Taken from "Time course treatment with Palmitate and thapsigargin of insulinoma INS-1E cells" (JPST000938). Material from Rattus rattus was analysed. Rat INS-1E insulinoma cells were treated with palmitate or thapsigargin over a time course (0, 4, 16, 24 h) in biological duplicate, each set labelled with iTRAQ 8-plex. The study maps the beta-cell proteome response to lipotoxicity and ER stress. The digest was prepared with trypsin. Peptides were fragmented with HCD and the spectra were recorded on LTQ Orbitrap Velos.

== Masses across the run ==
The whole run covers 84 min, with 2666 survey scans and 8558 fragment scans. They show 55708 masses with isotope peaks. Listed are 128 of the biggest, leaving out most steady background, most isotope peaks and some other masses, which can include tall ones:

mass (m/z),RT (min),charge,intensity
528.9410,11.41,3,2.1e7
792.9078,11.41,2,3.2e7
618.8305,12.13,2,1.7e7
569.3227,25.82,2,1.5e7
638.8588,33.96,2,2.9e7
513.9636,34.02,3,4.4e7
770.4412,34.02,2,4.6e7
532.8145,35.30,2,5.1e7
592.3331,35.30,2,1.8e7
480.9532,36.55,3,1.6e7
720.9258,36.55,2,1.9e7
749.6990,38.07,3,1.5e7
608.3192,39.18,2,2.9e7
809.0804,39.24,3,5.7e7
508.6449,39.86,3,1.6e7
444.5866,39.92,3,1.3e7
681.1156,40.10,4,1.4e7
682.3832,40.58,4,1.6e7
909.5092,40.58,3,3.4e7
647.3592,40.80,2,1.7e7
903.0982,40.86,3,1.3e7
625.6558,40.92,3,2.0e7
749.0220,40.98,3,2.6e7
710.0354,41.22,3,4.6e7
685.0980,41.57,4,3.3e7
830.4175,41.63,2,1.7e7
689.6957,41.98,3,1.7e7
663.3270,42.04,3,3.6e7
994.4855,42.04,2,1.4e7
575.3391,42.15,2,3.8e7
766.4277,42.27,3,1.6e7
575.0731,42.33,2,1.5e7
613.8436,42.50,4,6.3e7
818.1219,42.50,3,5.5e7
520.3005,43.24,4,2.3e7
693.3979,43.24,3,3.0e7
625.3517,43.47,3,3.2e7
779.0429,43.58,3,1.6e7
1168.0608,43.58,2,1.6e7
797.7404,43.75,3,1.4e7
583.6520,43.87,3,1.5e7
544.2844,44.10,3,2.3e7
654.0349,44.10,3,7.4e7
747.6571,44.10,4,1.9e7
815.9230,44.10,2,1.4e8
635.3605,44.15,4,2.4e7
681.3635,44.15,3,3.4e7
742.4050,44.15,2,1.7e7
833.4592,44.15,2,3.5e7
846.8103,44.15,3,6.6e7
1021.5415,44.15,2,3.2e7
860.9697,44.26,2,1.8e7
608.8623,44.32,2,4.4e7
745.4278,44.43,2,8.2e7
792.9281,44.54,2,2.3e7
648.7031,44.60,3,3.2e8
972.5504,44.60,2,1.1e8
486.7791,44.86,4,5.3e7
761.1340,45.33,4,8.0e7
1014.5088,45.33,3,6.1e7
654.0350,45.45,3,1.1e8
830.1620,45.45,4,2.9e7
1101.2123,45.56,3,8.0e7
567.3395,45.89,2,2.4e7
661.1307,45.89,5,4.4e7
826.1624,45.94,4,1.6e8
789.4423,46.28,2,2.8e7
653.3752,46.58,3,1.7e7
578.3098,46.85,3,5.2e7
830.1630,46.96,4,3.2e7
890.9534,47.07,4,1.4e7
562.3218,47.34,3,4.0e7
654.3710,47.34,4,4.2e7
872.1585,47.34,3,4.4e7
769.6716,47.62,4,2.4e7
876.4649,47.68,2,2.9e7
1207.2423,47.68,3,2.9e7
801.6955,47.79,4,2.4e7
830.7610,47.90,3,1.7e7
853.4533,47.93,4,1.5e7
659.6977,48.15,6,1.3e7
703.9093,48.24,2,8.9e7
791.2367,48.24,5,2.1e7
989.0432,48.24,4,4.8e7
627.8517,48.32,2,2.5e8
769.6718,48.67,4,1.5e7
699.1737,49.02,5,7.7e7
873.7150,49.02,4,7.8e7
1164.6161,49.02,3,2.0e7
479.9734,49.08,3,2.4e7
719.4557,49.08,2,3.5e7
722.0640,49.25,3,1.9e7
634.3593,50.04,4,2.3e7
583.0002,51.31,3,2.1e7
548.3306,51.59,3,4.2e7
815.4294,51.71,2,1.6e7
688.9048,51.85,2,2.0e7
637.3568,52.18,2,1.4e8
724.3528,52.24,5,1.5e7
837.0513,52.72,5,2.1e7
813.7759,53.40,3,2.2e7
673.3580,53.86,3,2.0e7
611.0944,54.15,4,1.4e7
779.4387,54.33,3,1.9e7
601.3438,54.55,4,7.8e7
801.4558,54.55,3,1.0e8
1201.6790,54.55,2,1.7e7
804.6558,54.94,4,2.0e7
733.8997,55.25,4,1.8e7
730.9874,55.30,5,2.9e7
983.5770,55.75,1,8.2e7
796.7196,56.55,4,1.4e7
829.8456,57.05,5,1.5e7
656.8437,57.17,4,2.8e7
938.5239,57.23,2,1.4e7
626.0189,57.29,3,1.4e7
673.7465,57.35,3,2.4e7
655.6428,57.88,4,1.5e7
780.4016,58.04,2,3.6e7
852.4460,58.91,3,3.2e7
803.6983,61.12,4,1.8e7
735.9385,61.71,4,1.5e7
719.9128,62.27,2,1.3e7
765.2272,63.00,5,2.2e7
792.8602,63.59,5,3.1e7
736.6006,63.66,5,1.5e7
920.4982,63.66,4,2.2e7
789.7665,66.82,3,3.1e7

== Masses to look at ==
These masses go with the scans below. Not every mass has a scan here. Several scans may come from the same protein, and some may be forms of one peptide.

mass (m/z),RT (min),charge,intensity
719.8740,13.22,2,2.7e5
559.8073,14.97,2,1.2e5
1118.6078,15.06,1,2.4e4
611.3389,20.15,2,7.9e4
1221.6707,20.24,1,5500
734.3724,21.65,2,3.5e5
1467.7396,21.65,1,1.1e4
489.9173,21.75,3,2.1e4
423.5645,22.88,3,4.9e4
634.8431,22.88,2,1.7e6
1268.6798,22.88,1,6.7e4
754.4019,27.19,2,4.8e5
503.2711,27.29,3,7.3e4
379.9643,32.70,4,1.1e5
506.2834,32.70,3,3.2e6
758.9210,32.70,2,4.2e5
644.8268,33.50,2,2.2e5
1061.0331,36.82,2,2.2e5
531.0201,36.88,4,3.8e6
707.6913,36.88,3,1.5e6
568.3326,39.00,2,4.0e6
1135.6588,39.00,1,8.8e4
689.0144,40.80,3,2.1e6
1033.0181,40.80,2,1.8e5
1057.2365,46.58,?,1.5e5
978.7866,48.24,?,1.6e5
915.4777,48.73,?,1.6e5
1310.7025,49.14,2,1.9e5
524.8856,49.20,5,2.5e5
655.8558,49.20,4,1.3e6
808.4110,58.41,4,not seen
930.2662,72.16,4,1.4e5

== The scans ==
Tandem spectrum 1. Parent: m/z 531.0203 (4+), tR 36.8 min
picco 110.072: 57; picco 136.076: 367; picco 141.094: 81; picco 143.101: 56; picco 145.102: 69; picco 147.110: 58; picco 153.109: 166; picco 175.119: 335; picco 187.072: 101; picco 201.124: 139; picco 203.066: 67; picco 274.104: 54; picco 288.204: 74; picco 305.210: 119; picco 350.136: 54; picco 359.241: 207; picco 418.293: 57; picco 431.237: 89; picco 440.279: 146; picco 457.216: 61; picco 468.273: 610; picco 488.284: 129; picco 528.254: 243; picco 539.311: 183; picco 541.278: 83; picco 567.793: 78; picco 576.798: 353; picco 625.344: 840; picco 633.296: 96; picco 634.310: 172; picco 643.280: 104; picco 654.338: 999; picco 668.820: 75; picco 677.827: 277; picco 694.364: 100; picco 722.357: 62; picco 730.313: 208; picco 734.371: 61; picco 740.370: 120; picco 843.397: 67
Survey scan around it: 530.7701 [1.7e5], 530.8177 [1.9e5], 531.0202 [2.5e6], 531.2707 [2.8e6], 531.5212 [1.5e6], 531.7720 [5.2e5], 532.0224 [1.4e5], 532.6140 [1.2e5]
Potential peptides: {"[iTRAQ8plex]-YADLSDAANRN[Deamidated]HEALR": 0.90, "[iTRAQ8plex]-YADLSDAAN[Deamidated]RNHEALR": 0.05}
Too few site-determining ions to place the modification firmly.
Source protein: Peripherin (Prph, P21807, Rattus norvegicus)
Fragment annotation (best match):
ion	m/z
b3	654.338
y5	625.344
b1	468.273
Imm-Y	136.076
y10^2	576.798
y1	175.119
y12^2	677.827
y14^3	528.254
y3	359.241
b2	539.311
y11^2	634.310
a1	440.279
int LS	201.124
y4	488.284
y6	740.370
intact tag	305.210
int AD	187.072
y9^2	541.278
y10-18^2	567.793
y12-18^2	668.820
y2	288.204
int SD	203.066
y6-18	722.357
y13^2	734.371
int ANRN[Deamidated]	457.216
Imm-H	110.072
int SDA	274.104

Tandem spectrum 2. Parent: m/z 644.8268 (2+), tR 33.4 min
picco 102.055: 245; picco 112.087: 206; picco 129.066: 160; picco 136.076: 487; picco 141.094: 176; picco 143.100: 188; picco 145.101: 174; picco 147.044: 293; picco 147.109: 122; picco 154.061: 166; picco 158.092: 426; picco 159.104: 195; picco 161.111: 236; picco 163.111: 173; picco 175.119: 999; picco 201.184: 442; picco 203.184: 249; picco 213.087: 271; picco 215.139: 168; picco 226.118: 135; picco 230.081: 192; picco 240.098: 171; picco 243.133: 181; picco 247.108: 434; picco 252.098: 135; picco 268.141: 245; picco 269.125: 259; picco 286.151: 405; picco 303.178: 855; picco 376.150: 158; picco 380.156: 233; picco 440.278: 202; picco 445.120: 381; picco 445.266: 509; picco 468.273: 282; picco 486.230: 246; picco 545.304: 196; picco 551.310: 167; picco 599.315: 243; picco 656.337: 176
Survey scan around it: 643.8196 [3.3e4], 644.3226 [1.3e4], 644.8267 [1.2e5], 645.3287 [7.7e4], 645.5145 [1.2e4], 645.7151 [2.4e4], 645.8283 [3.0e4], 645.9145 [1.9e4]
Potential peptides: {"[iTRAQ8plex]-YM[Oxidation]ELEQR": 0.99}
Source protein: Cytospin-A (Specc1l, Q2KN99, Rattus norvegicus)
Fragment annotation:
ion	m/z
y1	175.119
y2	303.178
Imm-Y	136.076
y1-17	158.092
y2-17	286.151
b1	468.273
Imm-E	102.055
Imm-R-17	112.087
a1	440.278
y4	545.304
y5-18	656.337
b2-64	551.310

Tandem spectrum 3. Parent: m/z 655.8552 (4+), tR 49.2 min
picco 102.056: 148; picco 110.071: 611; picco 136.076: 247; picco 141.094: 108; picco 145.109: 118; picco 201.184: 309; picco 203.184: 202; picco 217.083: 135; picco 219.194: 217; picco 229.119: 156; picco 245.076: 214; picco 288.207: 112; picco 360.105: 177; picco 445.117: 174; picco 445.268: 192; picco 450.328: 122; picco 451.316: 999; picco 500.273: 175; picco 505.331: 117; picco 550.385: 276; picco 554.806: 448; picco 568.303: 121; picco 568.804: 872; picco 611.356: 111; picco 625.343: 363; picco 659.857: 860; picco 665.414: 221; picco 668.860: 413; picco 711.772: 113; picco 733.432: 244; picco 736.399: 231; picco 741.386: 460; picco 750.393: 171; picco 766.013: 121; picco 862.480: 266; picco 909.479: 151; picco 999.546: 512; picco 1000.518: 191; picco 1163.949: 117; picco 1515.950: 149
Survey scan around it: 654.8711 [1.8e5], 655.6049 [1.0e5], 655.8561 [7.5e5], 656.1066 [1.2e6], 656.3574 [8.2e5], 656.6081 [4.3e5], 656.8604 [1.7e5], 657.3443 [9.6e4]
Potential peptides: {"[iTRAQ8plex]-SLLDEHHISYVIDEDVK[iTRAQ8plex]": 0.99}
Source protein: Cytospin-A (Specc1l, Q2KN99, Rattus norvegicus)
Fragment annotation:
ion	m/z
y1	451.316
b7^2	568.804
b9-18^2	659.857
Imm-H	110.071
b6	999.546
b10-18^2	741.386
b9^2	668.860
b8^2	625.343
y2	550.385
b5	862.480
Imm-Y	136.076
b4	733.432
y3	665.414
int DE	245.076
int DED	360.105
b6^2	500.273
b10^2	750.393
int LD	229.119
y5	909.479
Imm-E	102.056
int DE-28	217.083
b2	505.331

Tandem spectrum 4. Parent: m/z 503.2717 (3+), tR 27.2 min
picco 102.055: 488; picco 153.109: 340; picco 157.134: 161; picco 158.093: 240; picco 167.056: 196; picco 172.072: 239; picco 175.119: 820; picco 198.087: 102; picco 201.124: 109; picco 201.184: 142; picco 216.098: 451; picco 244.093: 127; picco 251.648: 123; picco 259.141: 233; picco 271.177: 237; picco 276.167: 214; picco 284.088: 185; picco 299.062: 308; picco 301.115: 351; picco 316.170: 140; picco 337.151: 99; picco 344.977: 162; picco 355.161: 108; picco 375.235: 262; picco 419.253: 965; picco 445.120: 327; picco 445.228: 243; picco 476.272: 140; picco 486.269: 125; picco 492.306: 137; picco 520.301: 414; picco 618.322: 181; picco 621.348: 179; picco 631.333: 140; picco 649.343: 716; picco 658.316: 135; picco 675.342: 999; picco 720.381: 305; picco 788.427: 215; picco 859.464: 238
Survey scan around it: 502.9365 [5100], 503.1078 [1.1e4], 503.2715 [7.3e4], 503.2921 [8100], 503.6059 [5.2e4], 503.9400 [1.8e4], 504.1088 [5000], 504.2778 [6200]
Potential peptides: {"[iTRAQ8plex]-NTEAIGNEVTR": 0.99}
Source protein: Phosphatidylinositol 4-kinase alpha (Pi4ka, O08662, Rattus norvegicus)
Fragment annotation:
ion	m/z
y6	675.342
b1	419.253
y1	175.119
b3	649.343
Imm-E	102.055
int NE-28	216.098
b2	520.301
int GNE	301.115
b4	720.381
y3	375.235
y1-17	158.093
int GN	172.072
y8	859.464
y2-17	259.141
y7	788.427
y2	276.167
y5	618.322
a3	621.348
b3-18	631.333
a2	492.306
y6-17	658.316
int NE	244.093
y4-18	486.269
int VT	201.124

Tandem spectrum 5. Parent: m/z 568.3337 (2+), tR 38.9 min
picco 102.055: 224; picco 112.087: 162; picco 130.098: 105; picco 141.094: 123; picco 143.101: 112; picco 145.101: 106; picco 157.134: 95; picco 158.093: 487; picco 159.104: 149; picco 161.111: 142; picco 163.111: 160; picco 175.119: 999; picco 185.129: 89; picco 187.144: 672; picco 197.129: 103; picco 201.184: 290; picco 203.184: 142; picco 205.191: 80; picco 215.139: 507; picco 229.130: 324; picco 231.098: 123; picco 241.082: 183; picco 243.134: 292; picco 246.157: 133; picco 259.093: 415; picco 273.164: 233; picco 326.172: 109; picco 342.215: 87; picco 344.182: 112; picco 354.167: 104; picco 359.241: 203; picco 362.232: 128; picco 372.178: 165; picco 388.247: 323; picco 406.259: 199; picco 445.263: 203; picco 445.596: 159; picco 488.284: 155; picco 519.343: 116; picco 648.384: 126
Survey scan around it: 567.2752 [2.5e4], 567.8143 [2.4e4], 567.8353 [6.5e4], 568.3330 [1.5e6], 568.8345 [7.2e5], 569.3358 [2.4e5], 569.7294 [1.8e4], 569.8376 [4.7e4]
Potential peptides: {"[iTRAQ8plex]-TIEELAR": 0.85, "[iTRAQ8plex]-TLEEAIR": 0.15}
Different peptides fit this precursor.
Source protein: RNA uridylyltransferase (Tut7, A0A8I6GE00, Rattus norvegicus)
Fragment annotation (best match):
ion	m/z
y1	175.119
y1-17	158.093
y2-17	229.130
Imm-E	102.055
y3	359.241
b1	406.259
int IEE	372.178
Imm-R-17	112.087
y4	488.284
y2	246.157
b3	648.384
b2	519.343
int IEE-18	354.167
y3-17	342.215

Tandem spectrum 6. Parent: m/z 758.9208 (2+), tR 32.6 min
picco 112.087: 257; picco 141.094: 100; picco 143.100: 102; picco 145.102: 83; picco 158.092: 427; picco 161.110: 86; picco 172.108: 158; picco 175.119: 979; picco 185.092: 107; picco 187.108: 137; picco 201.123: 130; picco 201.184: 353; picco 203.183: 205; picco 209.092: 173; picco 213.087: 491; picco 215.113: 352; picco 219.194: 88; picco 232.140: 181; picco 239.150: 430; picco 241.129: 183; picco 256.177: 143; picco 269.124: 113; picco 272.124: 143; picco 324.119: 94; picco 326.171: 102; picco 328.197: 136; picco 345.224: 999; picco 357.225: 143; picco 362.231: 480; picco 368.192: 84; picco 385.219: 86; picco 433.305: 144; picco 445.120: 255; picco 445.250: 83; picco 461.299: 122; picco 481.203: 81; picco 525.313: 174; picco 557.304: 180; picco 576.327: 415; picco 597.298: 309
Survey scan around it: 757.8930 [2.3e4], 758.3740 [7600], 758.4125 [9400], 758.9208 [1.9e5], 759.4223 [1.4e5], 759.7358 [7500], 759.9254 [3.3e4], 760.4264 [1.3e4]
Potential peptides: {"[iTRAQ8plex]-GVDVREPDIGR": 0.99}
Source protein: C-type mannose receptor 2 (Mrc2, Q4TU93, Rattus norvegicus)
Fragment annotation:
ion	m/z
y3	345.224
y1	175.119
int PD	213.087
b1	362.231
y1-17	158.092
b3	576.327
y2-17	215.113
Imm-R-17	112.087
y2	232.140
y5	557.304
a2	433.305
int VR	256.177
y3-17	328.197
b2	461.299
int PD-28	185.092
int PDI	326.171
int VRE	385.219

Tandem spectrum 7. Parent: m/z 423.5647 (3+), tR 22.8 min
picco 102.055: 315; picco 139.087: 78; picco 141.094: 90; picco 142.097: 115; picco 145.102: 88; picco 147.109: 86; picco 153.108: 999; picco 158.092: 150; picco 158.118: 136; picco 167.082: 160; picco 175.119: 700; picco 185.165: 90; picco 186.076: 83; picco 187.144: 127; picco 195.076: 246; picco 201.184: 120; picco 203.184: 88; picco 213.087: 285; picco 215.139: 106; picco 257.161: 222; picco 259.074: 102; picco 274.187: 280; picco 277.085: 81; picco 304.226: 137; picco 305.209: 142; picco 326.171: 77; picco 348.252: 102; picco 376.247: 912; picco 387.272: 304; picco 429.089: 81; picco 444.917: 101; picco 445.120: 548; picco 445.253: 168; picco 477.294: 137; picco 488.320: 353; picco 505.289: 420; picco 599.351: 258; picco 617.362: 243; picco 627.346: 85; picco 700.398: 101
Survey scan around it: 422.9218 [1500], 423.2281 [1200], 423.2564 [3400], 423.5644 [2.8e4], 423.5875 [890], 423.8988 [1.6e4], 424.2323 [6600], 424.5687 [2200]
Potential peptides: {"[iTRAQ8plex]-AEM[Oxidation]ETLVR": 0.99}
Source protein: Dihydropyrimidinase-related protein 5 (Dpysl5, Q9JHU0, Rattus norvegicus)
Fragment annotation:
ion	m/z
b1	376.247
y1	175.119
b2	505.289
y4	488.320
Imm-E	102.055
y3	387.272
y2	274.187
y5-18	599.351
y5	617.362
y2-17	257.161
y1-17	158.092
intact tag	305.209
a2	477.294
int TL-28	187.144
int TL	215.139
int EM[Oxidation]-18	259.074
a1	348.252
y6-64	700.398
int EM[Oxidation]	277.085

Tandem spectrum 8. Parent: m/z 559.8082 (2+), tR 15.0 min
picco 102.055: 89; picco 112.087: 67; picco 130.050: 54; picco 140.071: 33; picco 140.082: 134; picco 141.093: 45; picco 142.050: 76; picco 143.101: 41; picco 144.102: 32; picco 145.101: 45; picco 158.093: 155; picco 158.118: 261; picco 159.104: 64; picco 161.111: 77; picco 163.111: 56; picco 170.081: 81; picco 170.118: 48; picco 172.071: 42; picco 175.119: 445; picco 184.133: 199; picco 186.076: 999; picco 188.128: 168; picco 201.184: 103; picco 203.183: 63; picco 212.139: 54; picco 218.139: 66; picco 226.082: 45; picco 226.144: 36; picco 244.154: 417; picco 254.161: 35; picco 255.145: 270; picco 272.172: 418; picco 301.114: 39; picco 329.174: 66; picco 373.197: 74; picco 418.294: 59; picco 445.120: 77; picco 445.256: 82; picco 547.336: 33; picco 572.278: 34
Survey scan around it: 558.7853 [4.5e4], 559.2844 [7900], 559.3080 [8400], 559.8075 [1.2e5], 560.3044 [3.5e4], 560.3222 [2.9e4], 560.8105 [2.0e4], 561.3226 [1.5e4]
Potential peptides: {"[iTRAQ8plex]-LENGEPR": 0.99}
Source protein: Receptor-type tyrosine-protein phosphatase F (Ptprf, Q64604, Rattus norvegicus)
Fragment annotation:
ion	m/z
y1	175.119
y2	272.172
y2-17	255.145
y1-17	158.093
Imm-E	102.055
Imm-R-17	112.087
b1	418.294
int ENG	301.114
y2-18	254.161
y5	572.278
b2	547.336

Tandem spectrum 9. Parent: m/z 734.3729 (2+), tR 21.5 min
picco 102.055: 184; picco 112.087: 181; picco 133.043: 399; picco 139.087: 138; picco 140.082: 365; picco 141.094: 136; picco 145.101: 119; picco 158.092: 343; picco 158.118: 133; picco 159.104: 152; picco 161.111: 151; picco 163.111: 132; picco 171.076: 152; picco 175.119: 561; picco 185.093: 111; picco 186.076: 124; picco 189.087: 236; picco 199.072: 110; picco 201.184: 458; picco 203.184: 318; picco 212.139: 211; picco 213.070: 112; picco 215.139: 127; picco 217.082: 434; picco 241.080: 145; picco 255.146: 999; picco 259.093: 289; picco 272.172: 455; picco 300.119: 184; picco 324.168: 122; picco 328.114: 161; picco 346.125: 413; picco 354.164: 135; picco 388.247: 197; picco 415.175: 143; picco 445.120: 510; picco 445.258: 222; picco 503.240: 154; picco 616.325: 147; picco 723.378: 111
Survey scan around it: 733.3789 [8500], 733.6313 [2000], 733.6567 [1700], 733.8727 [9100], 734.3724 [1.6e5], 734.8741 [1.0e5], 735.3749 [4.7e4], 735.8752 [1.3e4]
Potential peptides: {"[iTRAQ8plex]-TTSEELAC[Carbamidomethyl]PR": 0.99}
Source protein: Exportin-6 (Xpo6, A6I931, Rattus norvegicus)
Fragment annotation:
ion	m/z
y2-17	255.146
y1	175.119
y2	272.172
int SEE	346.125
Imm-C(cam)	133.043
y1-17	158.092
Imm-E	102.055
Imm-R-17	112.087
int SEE-18	328.114
y4	503.240
y5	616.325
y3-17	415.175
b4	723.378

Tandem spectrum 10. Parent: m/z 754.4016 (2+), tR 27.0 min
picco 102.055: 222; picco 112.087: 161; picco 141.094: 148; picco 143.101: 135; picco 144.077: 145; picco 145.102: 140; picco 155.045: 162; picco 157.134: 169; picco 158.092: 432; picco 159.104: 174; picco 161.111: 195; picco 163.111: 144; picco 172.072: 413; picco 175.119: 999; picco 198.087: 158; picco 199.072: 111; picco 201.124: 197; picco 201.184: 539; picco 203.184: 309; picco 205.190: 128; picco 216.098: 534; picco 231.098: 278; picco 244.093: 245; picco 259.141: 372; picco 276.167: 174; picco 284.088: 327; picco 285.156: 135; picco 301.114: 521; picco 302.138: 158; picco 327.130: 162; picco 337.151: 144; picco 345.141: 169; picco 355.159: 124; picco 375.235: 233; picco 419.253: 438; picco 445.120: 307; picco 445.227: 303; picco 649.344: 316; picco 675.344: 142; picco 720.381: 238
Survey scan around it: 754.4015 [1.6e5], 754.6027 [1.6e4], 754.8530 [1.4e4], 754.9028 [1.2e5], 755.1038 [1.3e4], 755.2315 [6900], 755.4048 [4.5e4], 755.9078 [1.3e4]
The same neutral mass as scan 4, in a different charge state and at about the same time. Recurring here: scan 4's b1, b3, b4, y1, y2, y3 and y6.
Potential peptides: {"[iTRAQ8plex]-NTEAIGNEVTR": 0.99}
Source protein: Phosphatidylinositol 4-kinase alpha (Pi4ka, O08662, Rattus norvegicus)
Fragment annotation:
ion	m/z
y1	175.119
int GNE	301.114
b1	419.253
y1-17	158.092
y2-17	259.141
b3	649.344
b4	720.381
y3	375.235
Imm-E	102.055
y2	276.167
Imm-R-17	112.087
int TEA	302.138
y6	675.344
int IGN	285.156

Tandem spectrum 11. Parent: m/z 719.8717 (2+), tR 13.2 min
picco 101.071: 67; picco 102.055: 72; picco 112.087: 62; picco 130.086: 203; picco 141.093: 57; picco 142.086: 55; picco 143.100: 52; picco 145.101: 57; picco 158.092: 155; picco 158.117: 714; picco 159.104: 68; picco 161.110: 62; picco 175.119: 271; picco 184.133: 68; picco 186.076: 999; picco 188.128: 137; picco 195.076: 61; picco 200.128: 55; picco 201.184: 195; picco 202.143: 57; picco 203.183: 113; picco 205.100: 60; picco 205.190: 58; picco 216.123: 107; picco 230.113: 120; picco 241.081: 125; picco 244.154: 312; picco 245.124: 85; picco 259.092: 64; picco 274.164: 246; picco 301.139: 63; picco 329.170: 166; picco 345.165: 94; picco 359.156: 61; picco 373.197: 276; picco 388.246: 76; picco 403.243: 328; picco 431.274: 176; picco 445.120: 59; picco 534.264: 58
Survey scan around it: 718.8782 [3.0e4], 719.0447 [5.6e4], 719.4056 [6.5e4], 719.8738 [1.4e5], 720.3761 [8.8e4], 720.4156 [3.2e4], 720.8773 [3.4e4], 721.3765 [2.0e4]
Potential peptides: {"[iTRAQ8plex]-TQEELSGQSR": 0.60}
Source protein: Unconventional myosin-XIX (Myo19, D3Z8I9, Rattus norvegicus), if the peptide is right
Fragment annotation:
ion	m/z
y3-17	373.197
y1	175.119
y1-17	158.092
y2-17	245.124
Imm-E	102.055
Imm-Q	101.071
Imm-R-17	112.087
y5	534.264

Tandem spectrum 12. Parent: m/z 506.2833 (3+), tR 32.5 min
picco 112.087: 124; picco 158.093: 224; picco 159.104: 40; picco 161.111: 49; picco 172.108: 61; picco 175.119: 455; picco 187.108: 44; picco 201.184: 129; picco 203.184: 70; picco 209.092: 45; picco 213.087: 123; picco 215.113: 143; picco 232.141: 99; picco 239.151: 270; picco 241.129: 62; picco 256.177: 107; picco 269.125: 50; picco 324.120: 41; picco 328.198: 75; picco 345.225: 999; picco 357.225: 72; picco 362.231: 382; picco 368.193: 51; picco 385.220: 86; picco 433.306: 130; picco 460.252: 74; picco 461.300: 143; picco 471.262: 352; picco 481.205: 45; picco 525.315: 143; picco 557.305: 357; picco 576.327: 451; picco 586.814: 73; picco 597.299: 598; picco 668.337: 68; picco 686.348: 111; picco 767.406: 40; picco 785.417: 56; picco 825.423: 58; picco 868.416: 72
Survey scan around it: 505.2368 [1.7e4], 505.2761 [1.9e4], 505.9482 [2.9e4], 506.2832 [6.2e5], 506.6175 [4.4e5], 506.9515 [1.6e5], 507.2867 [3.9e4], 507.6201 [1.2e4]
Same neutral mass as scan 6, in a different charge state and at about the same time. Shared peaks include scan 6's b1, b2, b3, y1, y2, y3 and y5.
Potential peptides: {"[iTRAQ8plex]-GVDVREPDIGR": 0.99}
Source protein: C-type mannose receptor 2 (Mrc2, Q4TU93, Rattus norvegicus)
Fragment annotation:
ion	m/z
y3	345.225
y1	175.119
b3	576.327
b1	362.231
y5	557.305
y8^2	471.262
y1-17	158.093
y2-17	215.113
b2	461.300
a2	433.306
Imm-R-17	112.087
int PD	213.087
y6	686.348
int VR	256.177
y2	232.141
int VRE	385.220
y3-17	328.198
y4	460.252
b8^2	586.814
y6-18	668.337
y7-17	825.423

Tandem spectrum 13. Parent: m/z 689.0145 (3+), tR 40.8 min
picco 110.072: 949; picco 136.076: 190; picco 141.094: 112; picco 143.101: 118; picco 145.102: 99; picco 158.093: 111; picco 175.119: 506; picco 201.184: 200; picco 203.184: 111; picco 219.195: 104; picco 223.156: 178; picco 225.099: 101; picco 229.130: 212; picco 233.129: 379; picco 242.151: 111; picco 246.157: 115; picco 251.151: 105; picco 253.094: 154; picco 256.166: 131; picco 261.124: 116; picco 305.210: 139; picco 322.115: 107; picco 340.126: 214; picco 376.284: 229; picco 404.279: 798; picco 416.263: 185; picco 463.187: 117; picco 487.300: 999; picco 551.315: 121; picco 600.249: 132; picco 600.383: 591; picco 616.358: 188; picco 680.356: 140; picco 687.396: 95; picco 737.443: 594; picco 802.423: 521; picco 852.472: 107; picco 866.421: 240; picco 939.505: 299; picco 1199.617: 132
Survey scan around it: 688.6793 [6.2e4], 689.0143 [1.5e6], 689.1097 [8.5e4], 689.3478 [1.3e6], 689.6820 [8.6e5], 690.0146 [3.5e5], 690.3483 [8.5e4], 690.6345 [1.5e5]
Potential peptides: {"[iTRAQ8plex]-VM[Oxidation]EADPYSDHIAAVAR": 0.99}
Source protein: WD repeat-containing protein 75 (Wdr75, A6INT4, Rattus norvegicus)
Fragment annotation:
ion	m/z
y5	487.300
Imm-H	110.072
b1	404.279
y7	737.443
y6	600.383
b5-64	802.423
y1	175.119
int PY-28	233.129
y9	939.505
b5	866.421
a1	376.284
int SDH	340.126
y2-17	229.130
Imm-Y	136.076
b3-64	616.358
y4	416.263
int HI-28	223.156
int DH	253.094
b3	680.356
intact tag	305.210
int PYSDH	600.249
y11	1199.617
int IAA	256.166
b2	551.315
int DPYS	463.187
int PY	261.124
y2	246.157
y1-17	158.093
int AAV	242.151
y8	852.472
int SDH-18	322.115
int HI	251.151
int DH-28	225.099
b4-64	687.396

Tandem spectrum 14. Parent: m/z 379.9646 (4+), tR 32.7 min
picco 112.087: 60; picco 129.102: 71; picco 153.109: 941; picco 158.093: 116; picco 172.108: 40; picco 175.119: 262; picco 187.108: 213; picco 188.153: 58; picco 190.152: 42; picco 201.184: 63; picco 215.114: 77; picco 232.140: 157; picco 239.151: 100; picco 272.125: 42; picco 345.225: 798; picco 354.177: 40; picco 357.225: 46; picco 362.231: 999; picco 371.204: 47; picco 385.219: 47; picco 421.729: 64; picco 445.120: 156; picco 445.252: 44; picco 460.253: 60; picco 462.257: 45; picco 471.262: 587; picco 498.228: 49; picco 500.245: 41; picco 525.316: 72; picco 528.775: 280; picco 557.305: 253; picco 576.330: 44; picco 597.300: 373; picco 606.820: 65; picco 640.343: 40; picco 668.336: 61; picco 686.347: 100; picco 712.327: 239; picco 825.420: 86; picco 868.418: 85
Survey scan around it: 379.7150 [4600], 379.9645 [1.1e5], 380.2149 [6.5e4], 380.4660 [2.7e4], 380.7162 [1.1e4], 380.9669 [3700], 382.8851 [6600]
Same neutral mass as scan 12, at another charge and at about the same time. The peaks in common include that scan's b3, y1, y2, y3, y4, y5, y6 and y8^2.
Potential peptides: {"[iTRAQ8plex]-GVDVREPDIGR": 0.99}
Source protein: C-type mannose receptor 2 (Mrc2, Q4TU93, Rattus norvegicus)
Fragment annotation:
ion	m/z
b1	362.231
y3	345.225
y8^2	471.262
y9^2	528.775
y1	175.119
y5	557.305
y2	232.140
y1-17	158.093
y6	686.347
y7-17	825.420
y2-17	215.114
y7^2	421.729
y6-18	668.336
Imm-R-17	112.087
y4	460.253
int REPD	498.228
int VRE	385.219
int DVR	371.204
y8-18^2	462.257
b3	576.330
int DVRE	500.245

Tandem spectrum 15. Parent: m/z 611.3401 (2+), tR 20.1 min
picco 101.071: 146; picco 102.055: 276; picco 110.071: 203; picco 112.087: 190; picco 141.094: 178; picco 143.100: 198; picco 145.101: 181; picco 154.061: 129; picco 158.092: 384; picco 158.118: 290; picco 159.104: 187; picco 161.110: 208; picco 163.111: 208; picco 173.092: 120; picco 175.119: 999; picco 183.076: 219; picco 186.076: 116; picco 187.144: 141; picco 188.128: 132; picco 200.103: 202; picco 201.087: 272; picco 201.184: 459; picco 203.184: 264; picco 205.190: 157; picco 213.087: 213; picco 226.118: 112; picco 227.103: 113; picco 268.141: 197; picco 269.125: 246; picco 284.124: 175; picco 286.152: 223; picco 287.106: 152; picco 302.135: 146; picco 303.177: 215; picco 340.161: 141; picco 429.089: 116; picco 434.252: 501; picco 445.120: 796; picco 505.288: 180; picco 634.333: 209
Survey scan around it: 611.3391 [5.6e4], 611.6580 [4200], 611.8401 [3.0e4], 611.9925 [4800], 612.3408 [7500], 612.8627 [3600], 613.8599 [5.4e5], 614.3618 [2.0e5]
Potential peptides: {"[iTRAQ8plex]-EAETLAQR": 0.99}
Source protein: Myosin heavy chain 14 (Myh14, A0A8I6A9A3, Rattus norvegicus)
Fragment annotation:
ion	m/z
y1	175.119
b1	434.252
y1-17	158.092
Imm-E	102.055
y2-17	286.152
y2	303.177
b3	634.333
Imm-R-17	112.087
b2	505.288
int AET-18	284.124
Imm-Q	101.071
int AET	302.135

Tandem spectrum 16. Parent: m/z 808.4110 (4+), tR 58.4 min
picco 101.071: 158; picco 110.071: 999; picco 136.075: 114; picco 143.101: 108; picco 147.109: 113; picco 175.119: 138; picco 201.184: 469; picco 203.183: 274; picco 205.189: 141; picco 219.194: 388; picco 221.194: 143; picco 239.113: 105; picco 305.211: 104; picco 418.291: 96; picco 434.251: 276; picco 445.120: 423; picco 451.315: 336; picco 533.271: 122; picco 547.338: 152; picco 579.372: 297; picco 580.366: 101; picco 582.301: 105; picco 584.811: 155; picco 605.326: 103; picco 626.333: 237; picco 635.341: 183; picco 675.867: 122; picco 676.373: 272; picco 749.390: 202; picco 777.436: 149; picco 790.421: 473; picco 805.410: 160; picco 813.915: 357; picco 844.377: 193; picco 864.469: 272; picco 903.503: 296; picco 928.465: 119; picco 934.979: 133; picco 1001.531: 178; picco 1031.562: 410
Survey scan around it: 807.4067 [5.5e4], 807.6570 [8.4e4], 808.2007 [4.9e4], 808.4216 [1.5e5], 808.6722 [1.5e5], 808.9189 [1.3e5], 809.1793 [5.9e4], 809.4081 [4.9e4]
Potential peptides: {"[iTRAQ8plex]-ELENLQHTVEELQAQVHSM[Oxidation]DGAK[iTRAQ8plex]": 0.90}
Source protein: GRIP1-associated protein 1 (Gripap1, Q9JHZ4, Rattus norvegicus)
Fragment annotation:
ion	m/z
Imm-H	110.071
b4	790.421
b6	1031.562
b11^2	813.915
y1	451.315
y3	579.372
b5	903.503
b1	434.251
b3	676.373
y6-64	864.469
b8-18^2	626.333
b10^2	749.390
b8^2	635.341
y7-64	1001.531
b11-17^2	805.410
Imm-Q	101.071
b7^2	584.811
b2	547.338
y5-64	777.436
y7^2	533.271
b9-18^2	675.867
y6	928.465
int HT	239.113
intact tag	305.211
y3 isotope	580.366

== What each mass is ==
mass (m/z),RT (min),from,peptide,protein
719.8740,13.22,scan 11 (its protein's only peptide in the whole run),[iTRAQ8plex]-TQEELSGQSR (uncertain),"Myo19, if the peptide is right (rests on one peptide)"
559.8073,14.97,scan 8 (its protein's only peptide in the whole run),[iTRAQ8plex]-LENGEPR,Ptprf (rests on one peptide)
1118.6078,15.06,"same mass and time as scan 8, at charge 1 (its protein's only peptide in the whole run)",[iTRAQ8plex]-LENGEPR,Ptprf (rests on one peptide)
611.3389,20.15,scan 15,[iTRAQ8plex]-EAETLAQR,Myh14
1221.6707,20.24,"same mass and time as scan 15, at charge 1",[iTRAQ8plex]-EAETLAQR,Myh14
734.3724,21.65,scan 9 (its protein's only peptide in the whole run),[iTRAQ8plex]-TTSEELAC[Carbamidomethyl]PR,Xpo6 (rests on one peptide)
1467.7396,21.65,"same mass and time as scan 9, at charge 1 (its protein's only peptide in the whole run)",[iTRAQ8plex]-TTSEELAC[Carbamidomethyl]PR,Xpo6 (rests on one peptide)
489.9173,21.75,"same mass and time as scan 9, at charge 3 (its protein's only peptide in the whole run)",[iTRAQ8plex]-TTSEELAC[Carbamidomethyl]PR,Xpo6 (rests on one peptide)
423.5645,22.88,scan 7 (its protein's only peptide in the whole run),[iTRAQ8plex]-AEM[Oxidation]ETLVR,Dpysl5 (rests on one peptide)
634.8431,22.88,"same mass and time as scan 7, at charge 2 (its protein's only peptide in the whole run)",[iTRAQ8plex]-AEM[Oxidation]ETLVR,Dpysl5 (rests on one peptide)
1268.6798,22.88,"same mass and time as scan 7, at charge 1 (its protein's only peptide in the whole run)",[iTRAQ8plex]-AEM[Oxidation]ETLVR,Dpysl5 (rests on one peptide)
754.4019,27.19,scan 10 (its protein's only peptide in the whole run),[iTRAQ8plex]-NTEAIGNEVTR,Pi4ka (rests on one peptide)
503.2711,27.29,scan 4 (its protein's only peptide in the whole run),[iTRAQ8plex]-NTEAIGNEVTR,Pi4ka (rests on one peptide)
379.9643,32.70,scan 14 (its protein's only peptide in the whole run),[iTRAQ8plex]-GVDVREPDIGR,Mrc2 (rests on one peptide)
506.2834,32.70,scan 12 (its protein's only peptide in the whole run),[iTRAQ8plex]-GVDVREPDIGR,Mrc2 (rests on one peptide)
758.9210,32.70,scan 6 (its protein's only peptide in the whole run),[iTRAQ8plex]-GVDVREPDIGR,Mrc2 (rests on one peptide)
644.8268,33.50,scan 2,[iTRAQ8plex]-YM[Oxidation]ELEQR,Specc1l
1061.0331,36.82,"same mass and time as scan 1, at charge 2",[iTRAQ8plex]-YADLSDAANRN[Deamidated]HEALR (site uncertain),Prph
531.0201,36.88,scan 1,[iTRAQ8plex]-YADLSDAANRN[Deamidated]HEALR (site uncertain),Prph
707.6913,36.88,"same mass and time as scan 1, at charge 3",[iTRAQ8plex]-YADLSDAANRN[Deamidated]HEALR (site uncertain),Prph
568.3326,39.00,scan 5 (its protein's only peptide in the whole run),[iTRAQ8plex]-TIEELAR,Tut7 (rests on one peptide)
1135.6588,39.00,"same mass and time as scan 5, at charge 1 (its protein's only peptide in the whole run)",[iTRAQ8plex]-TIEELAR,Tut7 (rests on one peptide)
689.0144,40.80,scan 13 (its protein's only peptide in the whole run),[iTRAQ8plex]-VM[Oxidation]EADPYSDHIAAVAR,Wdr75 (rests on one peptide)
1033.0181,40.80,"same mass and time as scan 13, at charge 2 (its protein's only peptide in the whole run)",[iTRAQ8plex]-VM[Oxidation]EADPYSDHIAAVAR,Wdr75 (rests on one peptide)
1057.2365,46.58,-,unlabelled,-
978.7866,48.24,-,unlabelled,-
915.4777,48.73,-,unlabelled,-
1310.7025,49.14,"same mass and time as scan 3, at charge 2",[iTRAQ8plex]-SLLDEHHISYVIDEDVK[iTRAQ8plex],Specc1l
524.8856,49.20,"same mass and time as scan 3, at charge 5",[iTRAQ8plex]-SLLDEHHISYVIDEDVK[iTRAQ8plex],Specc1l
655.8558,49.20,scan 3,[iTRAQ8plex]-SLLDEHHISYVIDEDVK[iTRAQ8plex],Specc1l
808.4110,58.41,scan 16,[iTRAQ8plex]-ELENLQHTVEELQAQVHSM[Oxidation]DGAK[iTRAQ8plex],Gripap1
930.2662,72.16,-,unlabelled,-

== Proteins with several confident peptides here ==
- Scans 2 and 3: 2 peptides of Cytospin-A (Specc1l, Q2KN99, Rattus norvegicus). These scans cover residues 469-485 and 489-495 of its 1118 residues.